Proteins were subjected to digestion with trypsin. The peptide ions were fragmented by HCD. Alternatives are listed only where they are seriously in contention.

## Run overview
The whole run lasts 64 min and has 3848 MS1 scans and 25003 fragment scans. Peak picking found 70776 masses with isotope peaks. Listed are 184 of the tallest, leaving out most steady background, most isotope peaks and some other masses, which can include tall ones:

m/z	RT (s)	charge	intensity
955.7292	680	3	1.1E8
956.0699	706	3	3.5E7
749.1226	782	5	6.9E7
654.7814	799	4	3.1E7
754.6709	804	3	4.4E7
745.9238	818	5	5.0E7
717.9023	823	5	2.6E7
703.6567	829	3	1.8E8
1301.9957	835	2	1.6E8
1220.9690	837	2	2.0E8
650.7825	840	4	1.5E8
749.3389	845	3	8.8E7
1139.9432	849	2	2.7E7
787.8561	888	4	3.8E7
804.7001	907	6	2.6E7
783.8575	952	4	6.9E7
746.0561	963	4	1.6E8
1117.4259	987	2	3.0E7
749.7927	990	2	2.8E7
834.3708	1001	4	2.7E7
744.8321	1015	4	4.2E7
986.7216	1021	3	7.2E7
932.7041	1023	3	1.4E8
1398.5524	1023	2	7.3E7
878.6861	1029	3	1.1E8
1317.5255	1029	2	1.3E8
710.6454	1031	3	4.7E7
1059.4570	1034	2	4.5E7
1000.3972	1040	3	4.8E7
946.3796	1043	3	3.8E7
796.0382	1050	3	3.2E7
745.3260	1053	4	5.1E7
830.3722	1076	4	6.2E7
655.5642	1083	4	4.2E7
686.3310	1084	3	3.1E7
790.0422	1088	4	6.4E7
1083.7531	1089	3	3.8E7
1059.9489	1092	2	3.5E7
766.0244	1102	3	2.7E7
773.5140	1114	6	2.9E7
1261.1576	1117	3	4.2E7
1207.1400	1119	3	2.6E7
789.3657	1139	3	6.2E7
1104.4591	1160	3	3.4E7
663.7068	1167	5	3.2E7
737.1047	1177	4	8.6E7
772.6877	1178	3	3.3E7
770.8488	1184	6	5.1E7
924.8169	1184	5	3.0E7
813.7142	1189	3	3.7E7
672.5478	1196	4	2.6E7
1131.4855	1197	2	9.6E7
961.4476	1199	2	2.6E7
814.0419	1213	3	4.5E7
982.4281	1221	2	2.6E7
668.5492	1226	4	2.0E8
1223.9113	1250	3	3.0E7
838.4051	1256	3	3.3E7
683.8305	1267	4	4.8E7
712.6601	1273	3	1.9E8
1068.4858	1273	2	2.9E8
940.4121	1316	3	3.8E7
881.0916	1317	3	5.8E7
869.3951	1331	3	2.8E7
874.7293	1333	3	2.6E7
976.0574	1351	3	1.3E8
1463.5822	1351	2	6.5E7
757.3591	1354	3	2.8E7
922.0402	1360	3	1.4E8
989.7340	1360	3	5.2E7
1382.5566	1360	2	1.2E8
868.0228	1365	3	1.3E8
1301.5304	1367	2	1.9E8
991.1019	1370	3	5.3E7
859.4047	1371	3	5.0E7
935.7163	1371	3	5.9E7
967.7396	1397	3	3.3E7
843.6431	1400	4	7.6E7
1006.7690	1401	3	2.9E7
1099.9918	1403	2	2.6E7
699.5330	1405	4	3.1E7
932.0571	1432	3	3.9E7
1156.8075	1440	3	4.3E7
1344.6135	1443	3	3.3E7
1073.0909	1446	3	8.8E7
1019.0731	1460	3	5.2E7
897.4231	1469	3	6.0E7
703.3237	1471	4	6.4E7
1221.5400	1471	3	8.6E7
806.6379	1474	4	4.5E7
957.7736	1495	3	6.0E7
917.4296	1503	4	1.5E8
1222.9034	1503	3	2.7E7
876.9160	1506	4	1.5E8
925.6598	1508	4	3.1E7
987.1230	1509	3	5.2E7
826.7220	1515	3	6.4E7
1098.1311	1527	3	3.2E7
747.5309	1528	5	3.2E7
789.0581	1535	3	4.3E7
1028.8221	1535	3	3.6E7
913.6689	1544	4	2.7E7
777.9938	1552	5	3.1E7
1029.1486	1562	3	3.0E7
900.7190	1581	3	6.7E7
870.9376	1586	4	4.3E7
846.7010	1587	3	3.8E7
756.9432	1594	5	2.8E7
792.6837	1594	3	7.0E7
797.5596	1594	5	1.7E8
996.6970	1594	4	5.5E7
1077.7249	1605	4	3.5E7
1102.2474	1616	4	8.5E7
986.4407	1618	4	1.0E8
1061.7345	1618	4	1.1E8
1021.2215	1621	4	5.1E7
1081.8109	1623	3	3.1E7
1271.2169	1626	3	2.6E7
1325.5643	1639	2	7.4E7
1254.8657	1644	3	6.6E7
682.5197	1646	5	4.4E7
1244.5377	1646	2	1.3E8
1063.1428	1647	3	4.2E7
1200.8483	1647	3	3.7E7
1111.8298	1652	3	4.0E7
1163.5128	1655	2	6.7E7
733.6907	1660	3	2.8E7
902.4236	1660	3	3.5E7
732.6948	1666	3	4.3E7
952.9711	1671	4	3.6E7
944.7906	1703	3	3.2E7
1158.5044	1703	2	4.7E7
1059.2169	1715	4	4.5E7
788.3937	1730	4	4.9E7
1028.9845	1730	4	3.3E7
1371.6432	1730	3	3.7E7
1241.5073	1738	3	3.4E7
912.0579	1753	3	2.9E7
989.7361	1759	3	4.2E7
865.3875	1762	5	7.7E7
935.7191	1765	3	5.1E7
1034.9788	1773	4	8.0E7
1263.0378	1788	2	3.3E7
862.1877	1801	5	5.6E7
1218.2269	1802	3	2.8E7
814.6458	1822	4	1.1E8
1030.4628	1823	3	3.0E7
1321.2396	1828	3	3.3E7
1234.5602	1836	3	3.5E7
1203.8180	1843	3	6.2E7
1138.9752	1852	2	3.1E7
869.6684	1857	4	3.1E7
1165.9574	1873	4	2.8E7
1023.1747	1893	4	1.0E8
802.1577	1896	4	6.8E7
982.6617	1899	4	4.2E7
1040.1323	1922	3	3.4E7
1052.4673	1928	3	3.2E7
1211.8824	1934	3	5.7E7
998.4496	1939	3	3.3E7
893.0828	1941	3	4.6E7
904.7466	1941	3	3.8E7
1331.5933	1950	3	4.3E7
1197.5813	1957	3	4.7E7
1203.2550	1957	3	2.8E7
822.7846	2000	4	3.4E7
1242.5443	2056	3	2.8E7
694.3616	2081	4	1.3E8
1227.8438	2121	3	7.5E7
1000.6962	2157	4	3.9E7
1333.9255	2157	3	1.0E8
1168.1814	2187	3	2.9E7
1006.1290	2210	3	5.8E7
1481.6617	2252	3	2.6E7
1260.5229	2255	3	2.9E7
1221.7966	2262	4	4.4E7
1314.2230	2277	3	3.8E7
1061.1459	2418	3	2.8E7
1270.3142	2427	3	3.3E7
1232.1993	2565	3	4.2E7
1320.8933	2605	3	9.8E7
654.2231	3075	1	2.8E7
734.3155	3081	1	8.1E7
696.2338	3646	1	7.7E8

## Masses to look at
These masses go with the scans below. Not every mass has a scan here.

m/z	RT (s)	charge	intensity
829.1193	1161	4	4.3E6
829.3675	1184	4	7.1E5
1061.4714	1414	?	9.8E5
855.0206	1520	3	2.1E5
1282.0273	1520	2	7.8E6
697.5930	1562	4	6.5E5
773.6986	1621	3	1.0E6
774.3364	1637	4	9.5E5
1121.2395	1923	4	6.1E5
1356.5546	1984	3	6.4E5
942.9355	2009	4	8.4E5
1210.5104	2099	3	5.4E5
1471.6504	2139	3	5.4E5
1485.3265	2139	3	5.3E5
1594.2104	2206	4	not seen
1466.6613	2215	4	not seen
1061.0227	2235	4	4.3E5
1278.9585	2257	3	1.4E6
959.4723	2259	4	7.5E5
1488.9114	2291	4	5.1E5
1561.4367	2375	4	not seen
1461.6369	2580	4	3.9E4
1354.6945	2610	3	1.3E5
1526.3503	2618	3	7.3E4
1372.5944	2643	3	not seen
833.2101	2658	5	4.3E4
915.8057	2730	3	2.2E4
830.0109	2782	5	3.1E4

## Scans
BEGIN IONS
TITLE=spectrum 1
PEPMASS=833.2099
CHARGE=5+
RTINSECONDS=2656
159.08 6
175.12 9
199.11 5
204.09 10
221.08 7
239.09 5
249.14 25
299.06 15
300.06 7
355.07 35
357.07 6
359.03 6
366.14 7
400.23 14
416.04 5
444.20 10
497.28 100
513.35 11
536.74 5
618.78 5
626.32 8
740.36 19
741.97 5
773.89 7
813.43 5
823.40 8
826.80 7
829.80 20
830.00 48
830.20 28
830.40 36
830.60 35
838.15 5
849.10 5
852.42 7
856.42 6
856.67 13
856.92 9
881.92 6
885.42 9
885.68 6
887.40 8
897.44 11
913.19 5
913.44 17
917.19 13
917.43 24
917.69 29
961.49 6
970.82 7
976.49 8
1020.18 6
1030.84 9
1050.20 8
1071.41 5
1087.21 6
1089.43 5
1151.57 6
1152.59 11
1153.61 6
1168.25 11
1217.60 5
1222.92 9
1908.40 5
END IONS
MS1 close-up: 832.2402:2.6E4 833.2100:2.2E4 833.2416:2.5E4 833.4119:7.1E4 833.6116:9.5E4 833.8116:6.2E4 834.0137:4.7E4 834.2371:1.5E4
Assignment: EGNDLYHEMIESGVINLKDATSKVALVYGQM[+15.9949]NEPPGAR
Match probability: 60%
Annotation: 159.08 [a2]; 175.12 [y1]; 249.14 [y5²⁺]; 400.23 [y4]; 444.20 [y8²⁺]; 497.28 [y5]; 536.74 [y10²⁺]; 626.32 [y6]; 740.36 [y7]; 823.40 [y8-CH4SO]; 829.80 [prec-NH3⁵⁺]; 830.00 [prec-NH3⁵⁺ 13C]; 830.20 [prec-NH3⁵⁺ 13C2]; 830.40 [prec-NH3⁵⁺ 13C3]; 887.40 [y8]; 976.49 [b27³⁺]; 1030.84 [b28³⁺]; 1071.41 [b9-H2O]; 1089.43 [b9]

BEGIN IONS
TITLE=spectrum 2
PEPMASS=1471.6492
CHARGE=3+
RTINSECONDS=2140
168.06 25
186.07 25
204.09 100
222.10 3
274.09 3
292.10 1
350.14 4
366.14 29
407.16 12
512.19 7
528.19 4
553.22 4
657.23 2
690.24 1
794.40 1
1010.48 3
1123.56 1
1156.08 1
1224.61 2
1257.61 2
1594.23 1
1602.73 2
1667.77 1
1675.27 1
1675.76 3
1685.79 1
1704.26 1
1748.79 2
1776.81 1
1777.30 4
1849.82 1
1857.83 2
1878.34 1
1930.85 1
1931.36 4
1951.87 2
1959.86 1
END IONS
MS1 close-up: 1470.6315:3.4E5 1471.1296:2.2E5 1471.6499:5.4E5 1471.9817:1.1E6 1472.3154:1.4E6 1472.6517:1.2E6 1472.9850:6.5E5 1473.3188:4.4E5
Assignment: VLLGN[+2100.7615]ESC[+57.0215]TLTLSESTMNTLK isolated at M+1
Match probability: 90%
Annotation: 168.06 [HexNAc-2H2O]; 186.07 [HexNAc-H2O]; 204.09 [HexNAc]; 274.09 [NeuAc-H2O]; 292.10 [NeuAc]; 366.14 [HexHexNAc]; 512.19 [HexHexNAcFuc]; 528.19 [Hex2HexNAc]; 657.23 [HexHexNAcNeuAc]; 794.40 [y7]; 1010.48 [y9]; 1123.56 [y10]; 1156.08 [Y0²⁺]; 1224.61 [y11]; 1257.61 [Y1²⁺]; 1667.77 [y15-H2O]; 1685.79 [y15]

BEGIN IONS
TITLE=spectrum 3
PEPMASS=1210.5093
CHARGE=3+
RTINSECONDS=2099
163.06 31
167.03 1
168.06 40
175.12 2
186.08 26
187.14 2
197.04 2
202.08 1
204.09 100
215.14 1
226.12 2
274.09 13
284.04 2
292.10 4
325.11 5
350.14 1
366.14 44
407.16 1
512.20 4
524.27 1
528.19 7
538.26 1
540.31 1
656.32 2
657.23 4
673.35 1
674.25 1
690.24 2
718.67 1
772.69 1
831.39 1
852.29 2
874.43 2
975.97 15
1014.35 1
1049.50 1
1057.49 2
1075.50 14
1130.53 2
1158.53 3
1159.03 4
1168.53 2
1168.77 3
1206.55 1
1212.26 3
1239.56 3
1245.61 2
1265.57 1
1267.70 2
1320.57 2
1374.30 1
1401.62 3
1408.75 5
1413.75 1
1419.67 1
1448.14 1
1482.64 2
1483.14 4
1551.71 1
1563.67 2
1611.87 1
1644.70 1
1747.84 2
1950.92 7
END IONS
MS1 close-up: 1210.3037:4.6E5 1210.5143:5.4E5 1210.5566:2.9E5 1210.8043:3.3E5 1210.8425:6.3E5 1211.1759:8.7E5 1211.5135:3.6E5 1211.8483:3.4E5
Assignment: TLNSSGLPFGSYTFEK with an N-glycan of about 1882 Da, composition not settled
Match probability: 90%
Annotation: 168.06 [HexNAc-2H2O]; 186.08 [HexNAc-H2O]; 187.14 [a2]; 202.08 [int. NS]; 204.09 [HexNAc]; 215.14 [b2]; 274.09 [NeuAc-H2O]; 292.10 [NeuAc]; 366.14 [HexHexNAc]; 512.20 [HexHexNAcFuc]; 524.27 [y4]; 528.19 [Hex2HexNAc]; 538.26 [y9²⁺]; 656.32 [b7-NH3]; 657.23 [HexHexNAcNeuAc]; 673.35 [b7]; 718.67 [Y2³⁺]; 772.69 [Y3³⁺]; 831.39 [y7]; 874.43 [Y0²⁺]; 975.97 [Y1²⁺]; 1057.49 [y9-H2O]; 1075.50 [y9]; 1158.53 [Y3²⁺]; 1159.03 [Y3²⁺ 13C]; 1239.56 [Y4²⁺]; 1245.61 [y11]; 1419.67 [y13]; 1747.84 [Y0]; 1950.92 [Y1]

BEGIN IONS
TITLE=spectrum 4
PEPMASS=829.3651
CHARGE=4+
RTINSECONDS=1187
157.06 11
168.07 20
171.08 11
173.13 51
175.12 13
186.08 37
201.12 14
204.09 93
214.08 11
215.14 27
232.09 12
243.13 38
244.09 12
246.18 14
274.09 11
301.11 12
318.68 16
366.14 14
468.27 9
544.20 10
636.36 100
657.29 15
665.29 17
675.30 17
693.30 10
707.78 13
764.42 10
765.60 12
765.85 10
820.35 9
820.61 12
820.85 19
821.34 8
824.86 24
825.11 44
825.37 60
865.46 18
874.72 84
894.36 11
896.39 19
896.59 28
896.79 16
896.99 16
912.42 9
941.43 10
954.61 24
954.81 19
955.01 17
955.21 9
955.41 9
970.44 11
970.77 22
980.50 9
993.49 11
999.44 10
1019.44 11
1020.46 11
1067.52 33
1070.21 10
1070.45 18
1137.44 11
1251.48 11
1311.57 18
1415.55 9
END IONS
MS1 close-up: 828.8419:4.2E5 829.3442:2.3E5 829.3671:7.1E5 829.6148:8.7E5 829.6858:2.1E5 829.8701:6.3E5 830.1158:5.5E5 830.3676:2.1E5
Assignment: SGSSSSSIPESQSNHSN[+0.9840]QSDSGVSDTQPAGHVR
Match probability: 35%
Lower-ranked matches: SGSSSSSIPESQSN[+0.9840]HSNQSDSGVSDTQPAGHVR [35%]; SGSSSSSIPESQ[+0.9840]SNHSNQSDSGVSDTQPAGHVR [5%]; SGSSSSSIPESQSNHSNQ[+0.9840]SDSGVSDTQPAGHVR [5%]
The site of the modification is ambiguous.
Annotation (best match): 175.12 [y1]; 214.08 [b3-H2O]; 232.09 [b3]; 301.11 [b4-H2O]; 318.68 [y6²⁺]; 468.27 [y4]; 636.36 [y6]; 675.30 [b8-H2O]; 693.30 [b8]; 764.42 [y7]; 824.86 [prec-H2O⁴⁺]; 825.11 [prec-NH3⁴⁺]; 825.37 [prec-NH3⁴⁺ 13C]; 865.46 [y8]; 874.72 [y25³⁺]; 912.42 [y26³⁺]; 941.43 [y27³⁺]; 970.44 [y28³⁺]; 970.77 [y28³⁺ 13C]; 980.50 [y9]; 999.44 [y29³⁺]; 1067.52 [y10]; 1311.57 [y25²⁺]

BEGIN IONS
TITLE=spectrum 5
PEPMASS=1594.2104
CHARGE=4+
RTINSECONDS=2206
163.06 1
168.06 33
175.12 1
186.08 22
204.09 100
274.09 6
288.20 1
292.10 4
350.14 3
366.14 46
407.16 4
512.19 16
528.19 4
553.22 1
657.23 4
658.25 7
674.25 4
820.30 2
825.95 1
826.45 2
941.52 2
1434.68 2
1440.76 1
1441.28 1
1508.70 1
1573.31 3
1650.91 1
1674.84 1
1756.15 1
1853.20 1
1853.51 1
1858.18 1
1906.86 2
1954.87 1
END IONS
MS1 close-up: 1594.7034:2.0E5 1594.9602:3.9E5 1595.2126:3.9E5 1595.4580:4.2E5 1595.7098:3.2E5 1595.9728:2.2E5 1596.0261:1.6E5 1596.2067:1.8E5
Assignment: unidentified

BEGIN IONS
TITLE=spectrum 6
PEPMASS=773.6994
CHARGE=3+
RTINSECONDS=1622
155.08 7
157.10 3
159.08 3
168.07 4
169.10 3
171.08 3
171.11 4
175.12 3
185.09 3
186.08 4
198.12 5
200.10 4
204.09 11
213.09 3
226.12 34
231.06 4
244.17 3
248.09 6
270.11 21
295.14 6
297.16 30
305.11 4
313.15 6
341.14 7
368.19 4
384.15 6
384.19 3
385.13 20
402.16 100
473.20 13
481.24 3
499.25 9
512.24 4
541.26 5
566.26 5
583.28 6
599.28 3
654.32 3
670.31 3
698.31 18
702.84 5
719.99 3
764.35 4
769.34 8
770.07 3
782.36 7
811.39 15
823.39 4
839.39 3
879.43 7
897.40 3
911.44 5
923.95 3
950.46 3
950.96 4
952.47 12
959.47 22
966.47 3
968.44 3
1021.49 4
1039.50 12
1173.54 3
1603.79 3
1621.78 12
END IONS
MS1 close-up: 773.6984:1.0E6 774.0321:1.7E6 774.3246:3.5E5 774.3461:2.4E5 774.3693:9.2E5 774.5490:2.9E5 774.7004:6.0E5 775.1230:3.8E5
Assignment: VASGPSPGEGISPQSAQAPQAPGDN
Match probability: 99%
Annotation: 155.08 [int. GP]; 157.10 [int. PS-CO]; 159.08 [int. AS]; 169.10 [int. AP]; 171.11 [b2]; 185.09 [int. PS]; 198.12 [int. PQ-CO]; 200.10 [int. AQ]; 226.12 [int. PQ]; 231.06 [y2-NH3]; 248.09 [y2]; 270.11 [int. PGD]; 295.14 [int. SPQ-H2O]; 297.16 [b4-H2O]; 305.11 [y3]; 313.15 [int. SPQ]; 341.14 [int. PGEG]; 368.19 [int. AQAP]; 384.15 [y4-H2O]; 384.19 [int. PQSA]; 385.13 [y4-NH3]; 402.16 [y4]; 473.20 [y5]; 481.24 [b6-H2O]; 499.25 [b6]; 512.24 [int. PQSAQ]; 541.26 [int. PGEGIS]; 566.26 [int. PQAPGD]; 583.28 [int. PQSAQA]; 698.31 [y7]; 764.35 [b9-H2O]; 769.34 [y8]; 782.36 [b9]; 811.39 [a10]; 839.39 [b10]; 897.40 [y9]; 952.47 [b11]; 968.44 [y10]; 1021.49 [b12-H2O]; 1039.50 [b12]; 1621.78 [b18]

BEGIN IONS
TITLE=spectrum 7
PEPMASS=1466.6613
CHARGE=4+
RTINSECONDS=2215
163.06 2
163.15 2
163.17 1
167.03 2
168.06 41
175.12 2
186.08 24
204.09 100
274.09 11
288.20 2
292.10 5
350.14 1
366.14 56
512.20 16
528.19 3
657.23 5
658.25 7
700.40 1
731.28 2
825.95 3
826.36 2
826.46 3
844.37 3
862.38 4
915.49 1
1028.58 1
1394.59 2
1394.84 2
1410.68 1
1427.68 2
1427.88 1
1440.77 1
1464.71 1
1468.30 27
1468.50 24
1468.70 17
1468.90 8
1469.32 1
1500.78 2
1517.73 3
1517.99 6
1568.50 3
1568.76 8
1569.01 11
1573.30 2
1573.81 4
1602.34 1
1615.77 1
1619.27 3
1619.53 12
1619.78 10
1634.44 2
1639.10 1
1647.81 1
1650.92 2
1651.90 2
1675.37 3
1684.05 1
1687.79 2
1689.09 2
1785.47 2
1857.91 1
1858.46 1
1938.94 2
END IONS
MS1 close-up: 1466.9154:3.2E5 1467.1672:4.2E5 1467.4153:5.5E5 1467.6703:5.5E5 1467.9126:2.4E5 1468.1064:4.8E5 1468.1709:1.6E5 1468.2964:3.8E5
Assignment: no reliable match

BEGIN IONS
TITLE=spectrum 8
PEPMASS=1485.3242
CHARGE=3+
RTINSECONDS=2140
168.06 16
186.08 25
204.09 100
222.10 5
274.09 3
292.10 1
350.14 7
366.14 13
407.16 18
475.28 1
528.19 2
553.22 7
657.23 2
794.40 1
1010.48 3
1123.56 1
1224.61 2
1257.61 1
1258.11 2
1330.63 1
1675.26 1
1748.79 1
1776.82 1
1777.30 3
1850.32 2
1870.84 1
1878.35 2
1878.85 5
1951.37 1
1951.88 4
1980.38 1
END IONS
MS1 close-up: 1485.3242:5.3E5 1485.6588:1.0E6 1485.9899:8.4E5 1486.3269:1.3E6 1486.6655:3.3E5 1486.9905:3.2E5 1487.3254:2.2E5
Assignment: VLLGN[+2141.7880]ESC[+57.0215]TLTLSESTMNTLK isolated at M+1
Match probability: 90%
Annotation: 168.06 [HexNAc-2H2O]; 186.08 [HexNAc-H2O]; 204.09 [HexNAc]; 274.09 [NeuAc-H2O]; 292.10 [NeuAc]; 366.14 [HexHexNAc]; 475.28 [y4]; 528.19 [Hex2HexNAc]; 657.23 [HexHexNAcNeuAc]; 794.40 [y7]; 1010.48 [y9]; 1123.56 [y10]; 1224.61 [y11]; 1257.61 [Y1²⁺]; 1258.11 [Y1²⁺ 13C]; 1330.63 [Y1+Fuc²⁺]

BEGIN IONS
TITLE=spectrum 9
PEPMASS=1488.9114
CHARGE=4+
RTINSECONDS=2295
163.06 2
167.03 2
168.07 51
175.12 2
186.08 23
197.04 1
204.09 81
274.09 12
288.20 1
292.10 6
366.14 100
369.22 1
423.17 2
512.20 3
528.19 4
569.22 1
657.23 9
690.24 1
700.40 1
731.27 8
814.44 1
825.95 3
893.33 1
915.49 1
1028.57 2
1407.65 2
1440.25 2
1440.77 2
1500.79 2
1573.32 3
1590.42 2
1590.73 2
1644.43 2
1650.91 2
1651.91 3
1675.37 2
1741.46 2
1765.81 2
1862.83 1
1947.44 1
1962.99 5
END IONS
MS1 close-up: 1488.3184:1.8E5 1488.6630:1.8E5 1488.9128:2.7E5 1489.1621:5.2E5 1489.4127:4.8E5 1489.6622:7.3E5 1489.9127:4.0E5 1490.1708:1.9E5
Assignment: unassigned

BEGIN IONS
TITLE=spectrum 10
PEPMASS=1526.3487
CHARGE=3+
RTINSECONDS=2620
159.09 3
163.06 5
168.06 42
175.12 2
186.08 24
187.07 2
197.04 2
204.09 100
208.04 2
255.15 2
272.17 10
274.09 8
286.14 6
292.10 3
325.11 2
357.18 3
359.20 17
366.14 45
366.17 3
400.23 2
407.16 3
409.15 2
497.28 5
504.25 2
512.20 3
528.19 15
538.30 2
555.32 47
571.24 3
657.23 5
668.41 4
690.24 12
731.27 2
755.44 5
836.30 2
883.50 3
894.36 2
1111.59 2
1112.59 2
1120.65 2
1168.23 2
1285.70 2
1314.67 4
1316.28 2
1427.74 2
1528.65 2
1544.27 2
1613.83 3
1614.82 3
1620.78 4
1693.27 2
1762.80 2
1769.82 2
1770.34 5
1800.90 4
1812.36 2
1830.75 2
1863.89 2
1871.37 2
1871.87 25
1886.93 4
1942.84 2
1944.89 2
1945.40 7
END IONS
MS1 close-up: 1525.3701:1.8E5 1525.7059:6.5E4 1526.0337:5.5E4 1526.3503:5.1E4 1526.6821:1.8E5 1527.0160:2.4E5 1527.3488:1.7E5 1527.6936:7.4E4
Assignment: DAVAFTC[+57.0215]EPETQDTTYLWWINNQSLPVSPR carrying about 1038 Da of N-glycan of unsettled composition
Match probability: 90%
Annotation: 159.09 [imm. W]; 168.06 [HexNAc-2H2O]; 175.12 [y1]; 186.08 [HexNAc-H2O]; 187.07 [b2]; 204.09 [HexNAc]; 255.15 [y2-NH3]; 272.17 [y2]; 286.14 [b3]; 357.18 [b4]; 359.20 [y3]; 366.14 [HexHexNAc]; 366.17 [int. TTY]; 504.25 [b5]; 512.20 [HexHexNAcFuc]; 528.19 [Hex2HexNAc]; 538.30 [y5-NH3]; 555.32 [y5]; 571.24 [int. PETQD]; 668.41 [y6]; 755.44 [y7]; 883.50 [y8]; 894.36 [b8]; 1111.59 [y10]; 1112.59 [y10 13C]; 1769.82 [Y0²⁺]; 1770.34 [Y0²⁺ 13C]; 1871.37 [Y1²⁺]; 1942.84 [b17]

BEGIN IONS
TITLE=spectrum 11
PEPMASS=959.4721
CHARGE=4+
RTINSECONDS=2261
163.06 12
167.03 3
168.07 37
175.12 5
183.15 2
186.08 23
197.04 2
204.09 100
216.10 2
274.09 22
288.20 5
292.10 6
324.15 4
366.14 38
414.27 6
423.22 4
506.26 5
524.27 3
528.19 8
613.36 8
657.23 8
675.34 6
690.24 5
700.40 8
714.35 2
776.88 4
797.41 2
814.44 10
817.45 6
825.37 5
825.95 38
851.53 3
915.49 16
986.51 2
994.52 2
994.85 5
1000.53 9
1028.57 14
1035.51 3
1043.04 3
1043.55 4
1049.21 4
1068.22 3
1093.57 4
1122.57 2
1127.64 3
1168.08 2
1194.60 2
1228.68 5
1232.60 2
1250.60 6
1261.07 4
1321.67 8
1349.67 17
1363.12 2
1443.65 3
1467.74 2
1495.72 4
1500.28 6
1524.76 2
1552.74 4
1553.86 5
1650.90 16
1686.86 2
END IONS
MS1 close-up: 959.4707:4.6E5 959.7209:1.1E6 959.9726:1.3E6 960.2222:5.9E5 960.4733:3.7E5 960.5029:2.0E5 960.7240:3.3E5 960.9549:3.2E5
Assignment: RSNYTPITNVPPEVTVLTNSPVELR plus an N-glycan near 1038 Da; its composition is open
Match probability: 90%
Annotation: 168.07 [HexNAc-2H2O]; 175.12 [y1]; 186.08 [HexNAc-H2O]; 204.09 [HexNAc]; 216.10 [int. TN]; 288.20 [y2]; 324.15 [int. PPE]; 366.14 [HexHexNAc]; 423.22 [int. VPPE]; 524.27 [int. PPEVT]; 528.19 [Hex2HexNAc]; 613.36 [y5]; 700.40 [y6]; 797.41 [y7-NH3]; 814.44 [y7]; 817.45 [y15-NH3²⁺]; 825.95 [y15²⁺]; 915.49 [y8]; 1000.53 [Y1³⁺]; 1028.57 [y9]; 1049.21 [Y1+Fuc³⁺]; 1068.22 [Y2³⁺]; 1127.64 [y10]; 1228.68 [y11]; 1500.28 [Y1²⁺]; 1553.86 [y14]; 1650.90 [y15]

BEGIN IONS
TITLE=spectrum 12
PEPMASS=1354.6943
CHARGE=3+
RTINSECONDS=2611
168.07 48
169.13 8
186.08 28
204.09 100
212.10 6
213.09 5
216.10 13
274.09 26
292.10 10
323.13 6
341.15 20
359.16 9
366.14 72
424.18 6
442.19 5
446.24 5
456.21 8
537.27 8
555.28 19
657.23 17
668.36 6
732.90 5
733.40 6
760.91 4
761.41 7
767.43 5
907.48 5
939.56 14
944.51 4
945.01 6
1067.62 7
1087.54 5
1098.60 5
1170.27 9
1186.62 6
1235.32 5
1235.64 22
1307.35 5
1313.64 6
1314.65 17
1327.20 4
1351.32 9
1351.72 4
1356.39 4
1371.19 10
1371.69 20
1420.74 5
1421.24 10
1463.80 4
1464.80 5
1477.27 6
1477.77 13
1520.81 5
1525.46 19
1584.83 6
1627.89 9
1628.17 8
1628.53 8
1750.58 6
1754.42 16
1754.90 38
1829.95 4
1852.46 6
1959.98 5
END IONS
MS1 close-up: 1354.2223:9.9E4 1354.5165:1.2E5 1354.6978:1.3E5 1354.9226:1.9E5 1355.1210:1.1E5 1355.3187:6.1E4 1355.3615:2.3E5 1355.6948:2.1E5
Assignment: [+42.0106]-TSQPVPNETIIVLPSNVINFSQAEKPEPTNQGQDSLK
Match probability: 90%
Annotation: 213.09 [b2-H2O]; 341.15 [b3-H2O]; 359.16 [b3]; 456.21 [b4]; 537.27 [b5-H2O]; 555.28 [b5]; 1087.54 [y10]; 1235.32 [y34³⁺]; 1313.64 [y12]; 1314.65 [y24²⁺]; 1371.19 [y25²⁺]; 1371.69 [y25²⁺ 13C]; 1420.74 [y26²⁺]; 1421.24 [y26²⁺ 13C]; 1477.27 [y27²⁺]; 1477.77 [y27²⁺ 13C]; 1754.42 [y32²⁺]; 1754.90 [y32²⁺ 13C]; 1852.46 [y34²⁺]; 1959.98 [y36²⁺]

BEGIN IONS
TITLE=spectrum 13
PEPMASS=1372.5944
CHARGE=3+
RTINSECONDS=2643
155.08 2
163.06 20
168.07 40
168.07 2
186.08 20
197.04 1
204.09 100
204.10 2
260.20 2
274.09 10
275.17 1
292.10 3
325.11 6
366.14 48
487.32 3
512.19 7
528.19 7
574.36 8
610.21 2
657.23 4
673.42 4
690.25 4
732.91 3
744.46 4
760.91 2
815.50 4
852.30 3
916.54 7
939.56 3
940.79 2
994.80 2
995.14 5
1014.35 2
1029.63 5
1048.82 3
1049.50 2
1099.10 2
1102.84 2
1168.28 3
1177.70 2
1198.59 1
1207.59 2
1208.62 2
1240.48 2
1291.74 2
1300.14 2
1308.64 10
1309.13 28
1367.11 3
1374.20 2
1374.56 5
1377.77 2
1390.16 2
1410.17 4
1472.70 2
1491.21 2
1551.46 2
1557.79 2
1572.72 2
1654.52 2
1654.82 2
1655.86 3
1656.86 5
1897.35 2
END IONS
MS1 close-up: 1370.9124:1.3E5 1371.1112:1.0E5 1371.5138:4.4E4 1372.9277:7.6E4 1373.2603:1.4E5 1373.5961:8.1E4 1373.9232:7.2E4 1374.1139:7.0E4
Assignment: QADNDTIDYSNFLTAAVSGGIIK, glycosylated (about 1703 Da of glycan, composition uncertain)
Match probability: 90%
Annotation: 168.07 [HexNAc-2H2O]; 186.08 [HexNAc-H2O]; 204.09 [HexNAc]; 260.20 [y2]; 366.14 [HexHexNAc]; 487.32 [y5]; 528.19 [Hex2HexNAc]; 574.36 [y6]; 673.42 [y7]; 744.46 [y8]; 815.50 [y9]; 916.54 [y10]; 1029.63 [y11]; 1308.64 [Y1²⁺]; 1309.13 [Y1²⁺ 13C]; 1377.77 [y14]; 1410.17 [Y2²⁺]; 1491.21 [Y3²⁺]; 1655.86 [y16]; 1656.86 [y16 13C]

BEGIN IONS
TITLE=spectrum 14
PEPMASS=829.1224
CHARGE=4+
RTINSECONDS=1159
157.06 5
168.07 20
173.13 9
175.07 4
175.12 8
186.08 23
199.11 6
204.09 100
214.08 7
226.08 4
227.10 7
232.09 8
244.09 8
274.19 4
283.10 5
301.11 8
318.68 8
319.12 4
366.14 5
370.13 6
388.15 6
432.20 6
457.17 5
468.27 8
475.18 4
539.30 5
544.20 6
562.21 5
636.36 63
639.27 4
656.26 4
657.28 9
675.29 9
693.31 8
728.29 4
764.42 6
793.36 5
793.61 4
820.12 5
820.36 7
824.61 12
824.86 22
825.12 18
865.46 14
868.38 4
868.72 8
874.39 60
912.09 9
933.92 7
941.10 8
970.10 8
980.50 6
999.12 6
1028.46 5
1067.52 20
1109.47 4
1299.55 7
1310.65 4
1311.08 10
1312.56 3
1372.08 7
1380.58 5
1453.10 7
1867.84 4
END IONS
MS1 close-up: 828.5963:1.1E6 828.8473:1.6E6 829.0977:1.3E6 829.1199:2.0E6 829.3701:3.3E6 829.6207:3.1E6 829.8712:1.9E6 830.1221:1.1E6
Assignment: SGSSSSSIPESQSNHSNQSDSGVSDTQPAGHVR
Match probability: 98%
Annotation: 157.06 [int. SS-H2O]; 175.07 [int. SS]; 175.12 [y1]; 199.11 [int. PE-CO]; 214.08 [b3-H2O]; 227.10 [int. PE]; 232.09 [b3]; 274.19 [y2]; 301.11 [b4-H2O]; 318.68 [y6²⁺]; 319.12 [b4]; 388.15 [b5-H2O]; 468.27 [y4]; 475.18 [b6-H2O]; 539.30 [y5]; 562.21 [b7-H2O]; 636.36 [y6]; 675.29 [b8-H2O]; 693.31 [b8]; 764.42 [y7]; 824.61 [prec-H2O⁴⁺]; 824.86 [prec-NH3⁴⁺]; 825.12 [prec-NH3⁴⁺ 13C]; 865.46 [y8]; 874.39 [y25³⁺]; 912.09 [y26³⁺]; 941.10 [y27³⁺]; 970.10 [y28³⁺]; 980.50 [y9]; 999.12 [y29³⁺]; 1067.52 [y10]; 1310.65 [y13]; 1311.08 [y25²⁺]

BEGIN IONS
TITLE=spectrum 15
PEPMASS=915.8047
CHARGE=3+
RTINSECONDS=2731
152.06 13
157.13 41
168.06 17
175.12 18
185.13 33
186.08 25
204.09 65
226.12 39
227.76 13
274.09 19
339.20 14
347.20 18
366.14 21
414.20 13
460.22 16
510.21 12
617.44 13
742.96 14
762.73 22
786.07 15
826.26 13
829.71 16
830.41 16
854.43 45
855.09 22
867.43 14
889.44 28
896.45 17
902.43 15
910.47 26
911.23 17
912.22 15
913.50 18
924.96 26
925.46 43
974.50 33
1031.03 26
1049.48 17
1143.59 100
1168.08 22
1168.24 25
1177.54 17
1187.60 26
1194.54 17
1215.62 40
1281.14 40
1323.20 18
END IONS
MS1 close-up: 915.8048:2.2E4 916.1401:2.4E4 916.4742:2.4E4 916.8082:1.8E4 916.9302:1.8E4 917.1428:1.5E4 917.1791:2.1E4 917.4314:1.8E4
Assignment: ALMGSPQLVAAVVRTMQNTSDLDTAR
Match probability: 90%
Annotation: 157.13 [a2]; 175.12 [y1]; 185.13 [b2]; 339.20 [int. PQL]; 347.20 [y3]; 460.22 [b5]; 854.43 [y24³⁺]; 889.44 [y16²⁺]; 924.96 [y17²⁺]; 925.46 [y17²⁺ 13C]; 974.50 [y18²⁺]; 1031.03 [y19²⁺]; 1143.59 [y21²⁺]; 1215.62 [y23²⁺]; 1281.14 [y24²⁺]

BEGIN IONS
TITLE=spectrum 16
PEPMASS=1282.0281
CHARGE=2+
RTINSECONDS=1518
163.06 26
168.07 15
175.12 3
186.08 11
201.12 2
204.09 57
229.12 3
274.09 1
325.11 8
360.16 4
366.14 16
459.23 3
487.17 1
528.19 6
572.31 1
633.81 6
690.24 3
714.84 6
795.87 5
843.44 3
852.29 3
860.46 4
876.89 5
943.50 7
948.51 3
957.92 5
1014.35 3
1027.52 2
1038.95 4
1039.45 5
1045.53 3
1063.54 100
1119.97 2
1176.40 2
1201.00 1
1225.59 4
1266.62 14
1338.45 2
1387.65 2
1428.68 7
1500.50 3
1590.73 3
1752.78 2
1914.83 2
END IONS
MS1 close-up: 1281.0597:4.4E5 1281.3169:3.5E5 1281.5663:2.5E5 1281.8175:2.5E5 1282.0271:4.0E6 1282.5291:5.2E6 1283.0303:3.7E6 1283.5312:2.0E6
Assignment: DLMVIN[+1702.5813]R
Match probability: 90%
Annotation: 168.07 [HexNAc-2H2O]; 175.12 [y1]; 186.08 [HexNAc-H2O]; 201.12 [a2]; 204.09 [HexNAc]; 229.12 [b2]; 360.16 [b3]; 366.14 [HexHexNAc]; 459.23 [b4]; 528.19 [Hex2HexNAc]; 572.31 [b5]; 633.81 [Y2²⁺]; 714.84 [Y3²⁺]; 795.87 [Y4²⁺]; 860.46 [Y0]; 876.89 [Y5²⁺]; 1063.54 [Y1]; 1266.62 [Y2]; 1428.68 [Y3]; 1590.73 [Y4]; 1752.78 [Y5]

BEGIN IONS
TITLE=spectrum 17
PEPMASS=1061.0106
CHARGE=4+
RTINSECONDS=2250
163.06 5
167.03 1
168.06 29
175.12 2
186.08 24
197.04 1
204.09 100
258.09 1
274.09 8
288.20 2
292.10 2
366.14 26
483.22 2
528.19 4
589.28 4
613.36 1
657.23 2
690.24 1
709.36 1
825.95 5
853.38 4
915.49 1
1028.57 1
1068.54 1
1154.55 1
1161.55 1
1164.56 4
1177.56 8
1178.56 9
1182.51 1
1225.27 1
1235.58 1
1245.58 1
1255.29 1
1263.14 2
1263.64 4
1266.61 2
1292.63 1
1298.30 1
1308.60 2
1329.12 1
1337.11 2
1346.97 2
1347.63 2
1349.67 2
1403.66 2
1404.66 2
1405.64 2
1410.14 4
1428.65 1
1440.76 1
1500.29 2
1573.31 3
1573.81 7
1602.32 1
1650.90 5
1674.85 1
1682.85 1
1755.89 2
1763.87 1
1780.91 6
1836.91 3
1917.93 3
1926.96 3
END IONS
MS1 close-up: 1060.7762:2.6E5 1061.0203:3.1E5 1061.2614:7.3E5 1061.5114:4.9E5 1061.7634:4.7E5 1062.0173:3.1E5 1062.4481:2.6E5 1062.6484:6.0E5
Assignment: RSNYTPITNVPPEVTVLTNSPVELR with an N-glycan of about 1445 Da, composition not settled
Match probability: 90%
Annotation: 168.06 [HexNAc-2H2O]; 175.12 [y1]; 186.08 [HexNAc-H2O]; 204.09 [HexNAc]; 288.20 [y2]; 366.14 [HexHexNAc]; 528.19 [Hex2HexNAc]; 613.36 [y5]; 825.95 [y15²⁺]; 915.49 [y8]; 1028.57 [y9]; 1500.29 [Y1²⁺]; 1573.31 [Y1+Fuc²⁺]; 1573.81 [Y1+Fuc²⁺ 13C]; 1650.90 [y15]; 1674.85 [Y2+Fuc²⁺]; 1682.85 [Y3²⁺]; 1763.87 [Y4²⁺]

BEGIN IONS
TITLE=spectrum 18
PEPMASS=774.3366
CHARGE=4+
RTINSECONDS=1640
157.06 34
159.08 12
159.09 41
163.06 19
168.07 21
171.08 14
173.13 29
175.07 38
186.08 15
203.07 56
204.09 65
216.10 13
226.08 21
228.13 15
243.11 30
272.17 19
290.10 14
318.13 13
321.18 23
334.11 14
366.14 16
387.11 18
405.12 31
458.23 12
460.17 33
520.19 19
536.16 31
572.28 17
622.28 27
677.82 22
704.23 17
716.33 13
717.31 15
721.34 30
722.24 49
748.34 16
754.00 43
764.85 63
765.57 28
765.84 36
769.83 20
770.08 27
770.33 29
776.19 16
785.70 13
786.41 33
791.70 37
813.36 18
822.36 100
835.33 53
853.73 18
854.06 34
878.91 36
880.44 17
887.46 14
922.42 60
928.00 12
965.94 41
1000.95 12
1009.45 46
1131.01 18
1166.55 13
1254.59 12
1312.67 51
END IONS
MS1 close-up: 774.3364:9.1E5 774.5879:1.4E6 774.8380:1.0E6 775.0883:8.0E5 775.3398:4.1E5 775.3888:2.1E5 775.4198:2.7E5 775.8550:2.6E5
Assignment: SDSDMWINQSSSLDSSTSSQEHLNHSSK
Match probability: 99%
Annotation: 159.09 [imm. W]; 175.07 [a2]; 203.07 [b2]; 216.10 [int. QS]; 228.13 [int. IN]; 243.11 [int. NQ]; 290.10 [b3]; 318.13 [int. MW]; 321.18 [y3]; 334.11 [int. SDM]; 387.11 [b4-H2O]; 405.12 [b4]; 458.23 [y4]; 520.19 [int. SDMW]; 536.16 [b5]; 572.28 [y5]; 677.82 [y12²⁺]; 704.23 [b6-H2O]; 721.34 [y13²⁺]; 722.24 [b6]; 754.00 [y21³⁺]; 764.85 [y14²⁺]; 769.83 [prec-H2O⁴⁺]; 770.08 [prec-NH3⁴⁺]; 770.33 [prec-NH3⁴⁺ 13C]; 791.70 [y22³⁺]; 813.36 [y15-H2O²⁺]; 822.36 [y15²⁺]; 835.33 [b7]; 853.73 [y23³⁺]; 854.06 [y23³⁺ 13C]; 878.91 [y16²⁺]; 922.42 [y17²⁺]; 965.94 [y18²⁺]; 1009.45 [y19²⁺]; 1166.55 [y10]

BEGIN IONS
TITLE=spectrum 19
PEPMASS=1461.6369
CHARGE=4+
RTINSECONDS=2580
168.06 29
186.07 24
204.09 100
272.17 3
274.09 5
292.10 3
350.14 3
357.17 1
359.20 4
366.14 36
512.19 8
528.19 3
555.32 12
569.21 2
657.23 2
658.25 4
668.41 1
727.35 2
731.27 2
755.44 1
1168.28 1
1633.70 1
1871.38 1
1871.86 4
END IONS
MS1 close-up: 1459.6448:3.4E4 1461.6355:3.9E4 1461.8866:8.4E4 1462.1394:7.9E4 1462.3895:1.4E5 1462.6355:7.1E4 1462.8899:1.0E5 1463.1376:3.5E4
Assignment: no peptide assigned

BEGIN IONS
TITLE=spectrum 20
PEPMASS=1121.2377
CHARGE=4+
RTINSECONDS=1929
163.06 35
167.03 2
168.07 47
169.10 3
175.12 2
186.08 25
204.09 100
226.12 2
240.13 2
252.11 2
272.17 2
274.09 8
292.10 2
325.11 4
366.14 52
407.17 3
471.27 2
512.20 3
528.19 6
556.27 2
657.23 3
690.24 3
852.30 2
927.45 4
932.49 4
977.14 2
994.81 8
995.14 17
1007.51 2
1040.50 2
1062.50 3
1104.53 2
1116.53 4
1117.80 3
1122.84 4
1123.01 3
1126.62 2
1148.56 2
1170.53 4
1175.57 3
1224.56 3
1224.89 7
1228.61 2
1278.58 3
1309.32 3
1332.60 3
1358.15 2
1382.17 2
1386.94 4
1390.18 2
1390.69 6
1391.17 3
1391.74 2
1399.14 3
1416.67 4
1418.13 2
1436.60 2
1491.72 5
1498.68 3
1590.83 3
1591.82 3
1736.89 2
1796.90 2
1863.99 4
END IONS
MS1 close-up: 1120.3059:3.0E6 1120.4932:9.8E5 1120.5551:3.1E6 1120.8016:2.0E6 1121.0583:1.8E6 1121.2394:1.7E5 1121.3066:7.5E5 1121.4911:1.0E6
Assignment: NHSSYLGYSVAAISTGESTHFVAGAPR with an N-glycan of about 1703 Da, composition not settled
Match probability: 90%
Annotation: 168.07 [HexNAc-2H2O]; 169.10 [int. AP]; 175.12 [y1]; 186.08 [HexNAc-H2O]; 204.09 [HexNAc]; 226.12 [int. GAP]; 252.11 [b2]; 272.17 [y2]; 366.14 [HexHexNAc]; 471.27 [y5]; 528.19 [Hex2HexNAc]; 994.81 [Y1³⁺]; 995.14 [Y1³⁺ 13C]; 1062.50 [Y2³⁺]; 1116.53 [Y3³⁺]; 1170.53 [Y4³⁺]; 1224.56 [Y5³⁺]; 1224.89 [Y5³⁺ 13C]; 1228.61 [y12]; 1390.18 [Y0²⁺]; 1416.67 [y14]; 1491.72 [Y1²⁺]

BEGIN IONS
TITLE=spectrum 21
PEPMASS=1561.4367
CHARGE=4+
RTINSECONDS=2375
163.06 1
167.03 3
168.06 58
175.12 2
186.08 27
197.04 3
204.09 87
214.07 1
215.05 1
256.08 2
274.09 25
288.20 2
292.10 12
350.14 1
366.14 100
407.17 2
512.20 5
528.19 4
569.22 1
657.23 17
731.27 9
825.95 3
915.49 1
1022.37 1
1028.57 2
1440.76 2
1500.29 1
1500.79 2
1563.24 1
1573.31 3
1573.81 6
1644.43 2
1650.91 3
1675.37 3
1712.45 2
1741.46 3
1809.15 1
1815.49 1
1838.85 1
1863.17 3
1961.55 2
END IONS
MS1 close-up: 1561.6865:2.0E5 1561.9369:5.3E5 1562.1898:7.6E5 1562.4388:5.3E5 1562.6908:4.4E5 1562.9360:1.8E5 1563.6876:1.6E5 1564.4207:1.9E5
Assignment: RSNYTPITNVPPEVTVLTNSPVELR with an N-glycan of about 3446 Da, composition not settled
Match probability: 90%
Annotation: 168.06 [HexNAc-2H2O]; 175.12 [y1]; 186.08 [HexNAc-H2O]; 204.09 [HexNAc]; 274.09 [NeuAc-H2O]; 288.20 [y2]; 292.10 [NeuAc]; 366.14 [HexHexNAc]; 512.20 [HexHexNAcFuc]; 528.19 [Hex2HexNAc]; 657.23 [HexHexNAcNeuAc]; 825.95 [y15²⁺]; 915.49 [y8]; 1028.57 [y9]; 1500.29 [Y1²⁺]; 1500.79 [Y1²⁺ 13C]; 1573.31 [Y1+Fuc²⁺]; 1573.81 [Y1+Fuc²⁺ 13C]; 1650.91 [y15]

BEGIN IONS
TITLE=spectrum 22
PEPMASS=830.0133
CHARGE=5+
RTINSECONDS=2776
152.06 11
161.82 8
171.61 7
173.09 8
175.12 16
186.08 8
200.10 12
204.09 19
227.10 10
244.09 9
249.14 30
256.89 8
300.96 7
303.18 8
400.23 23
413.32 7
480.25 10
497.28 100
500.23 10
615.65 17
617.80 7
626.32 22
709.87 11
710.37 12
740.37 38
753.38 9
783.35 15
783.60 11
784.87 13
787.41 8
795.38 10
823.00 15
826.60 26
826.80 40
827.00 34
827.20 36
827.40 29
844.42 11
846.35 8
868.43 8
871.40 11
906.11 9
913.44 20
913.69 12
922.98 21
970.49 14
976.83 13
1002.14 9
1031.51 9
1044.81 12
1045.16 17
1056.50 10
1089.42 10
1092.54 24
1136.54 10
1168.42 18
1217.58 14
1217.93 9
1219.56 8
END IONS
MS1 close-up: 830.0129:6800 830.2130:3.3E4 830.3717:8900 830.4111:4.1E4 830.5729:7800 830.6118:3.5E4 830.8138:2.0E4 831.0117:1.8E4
Assignment: EGNDLYHEMIESGVINLKDATSKVALVYGQMNEPPGAR
Match probability: 90%
Annotation: 175.12 [y1]; 249.14 [y5²⁺]; 303.18 [y3]; 400.23 [y4]; 480.25 [y5-NH3]; 497.28 [y5]; 500.23 [y9²⁺]; 626.32 [y6]; 740.37 [y7]; 826.60 [prec-NH3⁵⁺]; 826.80 [prec-NH3⁵⁺ 13C]; 827.00 [prec-NH3⁵⁺ 13C2]; 827.20 [prec-NH3⁵⁺ 13C3]; 871.40 [y8]; 1089.42 [b9]; 1092.54 [b30³⁺]

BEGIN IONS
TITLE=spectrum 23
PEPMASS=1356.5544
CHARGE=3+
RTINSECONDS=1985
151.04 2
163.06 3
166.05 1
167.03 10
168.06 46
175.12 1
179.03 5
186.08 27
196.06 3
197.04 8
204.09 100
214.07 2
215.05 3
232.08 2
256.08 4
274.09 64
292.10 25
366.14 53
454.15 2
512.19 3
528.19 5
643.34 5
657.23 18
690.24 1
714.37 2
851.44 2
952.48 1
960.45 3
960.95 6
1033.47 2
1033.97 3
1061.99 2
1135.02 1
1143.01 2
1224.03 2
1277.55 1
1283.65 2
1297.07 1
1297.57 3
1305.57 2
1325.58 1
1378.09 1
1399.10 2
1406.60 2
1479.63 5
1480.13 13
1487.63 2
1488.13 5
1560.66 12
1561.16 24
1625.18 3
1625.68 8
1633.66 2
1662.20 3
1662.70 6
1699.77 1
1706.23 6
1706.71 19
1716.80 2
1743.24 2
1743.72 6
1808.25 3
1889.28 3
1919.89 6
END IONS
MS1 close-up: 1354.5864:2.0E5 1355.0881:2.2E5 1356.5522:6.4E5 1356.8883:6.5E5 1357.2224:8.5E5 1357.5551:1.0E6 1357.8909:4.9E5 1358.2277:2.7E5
Assignment: SFMVN[+2350.8304]WTHAPGNVEK
Match probability: 90%
Annotation: 168.06 [HexNAc-2H2O]; 186.08 [HexNAc-H2O]; 204.09 [HexNAc]; 274.09 [NeuAc-H2O]; 292.10 [NeuAc]; 366.14 [HexHexNAc]; 512.19 [HexHexNAcFuc]; 528.19 [Hex2HexNAc]; 643.34 [y6]; 657.23 [HexHexNAcNeuAc]; 714.37 [y7]; 851.44 [y8]; 952.48 [y9]; 960.45 [Y1²⁺]; 960.95 [Y1²⁺ 13C]; 1033.47 [Y1+Fuc²⁺]; 1033.97 [Y1+Fuc²⁺ 13C]; 1061.99 [Y2²⁺]; 1135.02 [Y2+Fuc²⁺]; 1143.01 [Y3²⁺]; 1224.03 [Y4²⁺]; 1325.58 [b12-NH3]; 1716.80 [Y0]; 1919.89 [Y1]

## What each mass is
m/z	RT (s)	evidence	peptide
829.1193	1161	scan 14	SGSSSSSIPESQSNHSNQSDSGVSDTQPAGHVR
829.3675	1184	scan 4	SGSSSSSIPESQSNHSN[+0.9840]QSDSGVSDTQPAGHVR (only a guess)
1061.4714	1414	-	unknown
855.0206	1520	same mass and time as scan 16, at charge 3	DLMVIN[+1702.5813]R
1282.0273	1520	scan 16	DLMVIN[+1702.5813]R
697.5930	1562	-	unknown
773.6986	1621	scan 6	VASGPSPGEGISPQSAQAPQAPGDN
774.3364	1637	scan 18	SDSDMWINQSSSLDSSTSSQEHLNHSSK
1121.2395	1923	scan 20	NHSSYLGYSVAAISTGESTHFVAGAPR carrying about 1703 Da of N-glycan of unsettled composition
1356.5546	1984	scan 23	SFMVN[+2350.8304]WTHAPGNVEK
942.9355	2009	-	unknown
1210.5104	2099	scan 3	TLNSSGLPFGSYTFEK carrying about 1882 Da of N-glycan of unsettled composition
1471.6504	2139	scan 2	VLLGN[+2100.7615]ESC[+57.0215]TLTLSESTMNTLK isolated at M+1
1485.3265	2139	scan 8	VLLGN[+2141.7880]ESC[+57.0215]TLTLSESTMNTLK isolated at M+1
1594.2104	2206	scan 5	unknown
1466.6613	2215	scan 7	unknown
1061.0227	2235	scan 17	RSNYTPITNVPPEVTVLTNSPVELR, glycosylated (about 1445 Da of glycan, composition uncertain)
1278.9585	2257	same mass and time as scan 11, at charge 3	RSNYTPITNVPPEVTVLTNSPVELR, glycosylated (about 1038 Da of glycan, composition uncertain)
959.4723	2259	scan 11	RSNYTPITNVPPEVTVLTNSPVELR plus an N-glycan near 1038 Da; its composition is open
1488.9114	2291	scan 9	unknown
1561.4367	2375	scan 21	RSNYTPITNVPPEVTVLTNSPVELR plus an N-glycan near 3446 Da; its composition is open
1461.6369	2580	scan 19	unknown
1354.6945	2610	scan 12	[+42.0106]-TSQPVPNETIIVLPSNVINFSQAEKPEPTNQGQDSLK
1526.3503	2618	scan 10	DAVAFTC[+57.0215]EPETQDTTYLWWINNQSLPVSPR, glycosylated (about 1038 Da of glycan, composition uncertain)
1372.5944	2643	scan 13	QADNDTIDYSNFLTAAVSGGIIK, glycosylated (about 1703 Da of glycan, composition uncertain)
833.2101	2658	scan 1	EGNDLYHEMIESGVINLKDATSKVALVYGQM[+15.9949]NEPPGAR (uncertain)
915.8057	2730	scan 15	ALMGSPQLVAAVVRTMQNTSDLDTAR
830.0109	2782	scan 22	EGNDLYHEMIESGVINLKDATSKVALVYGQMNEPPGAR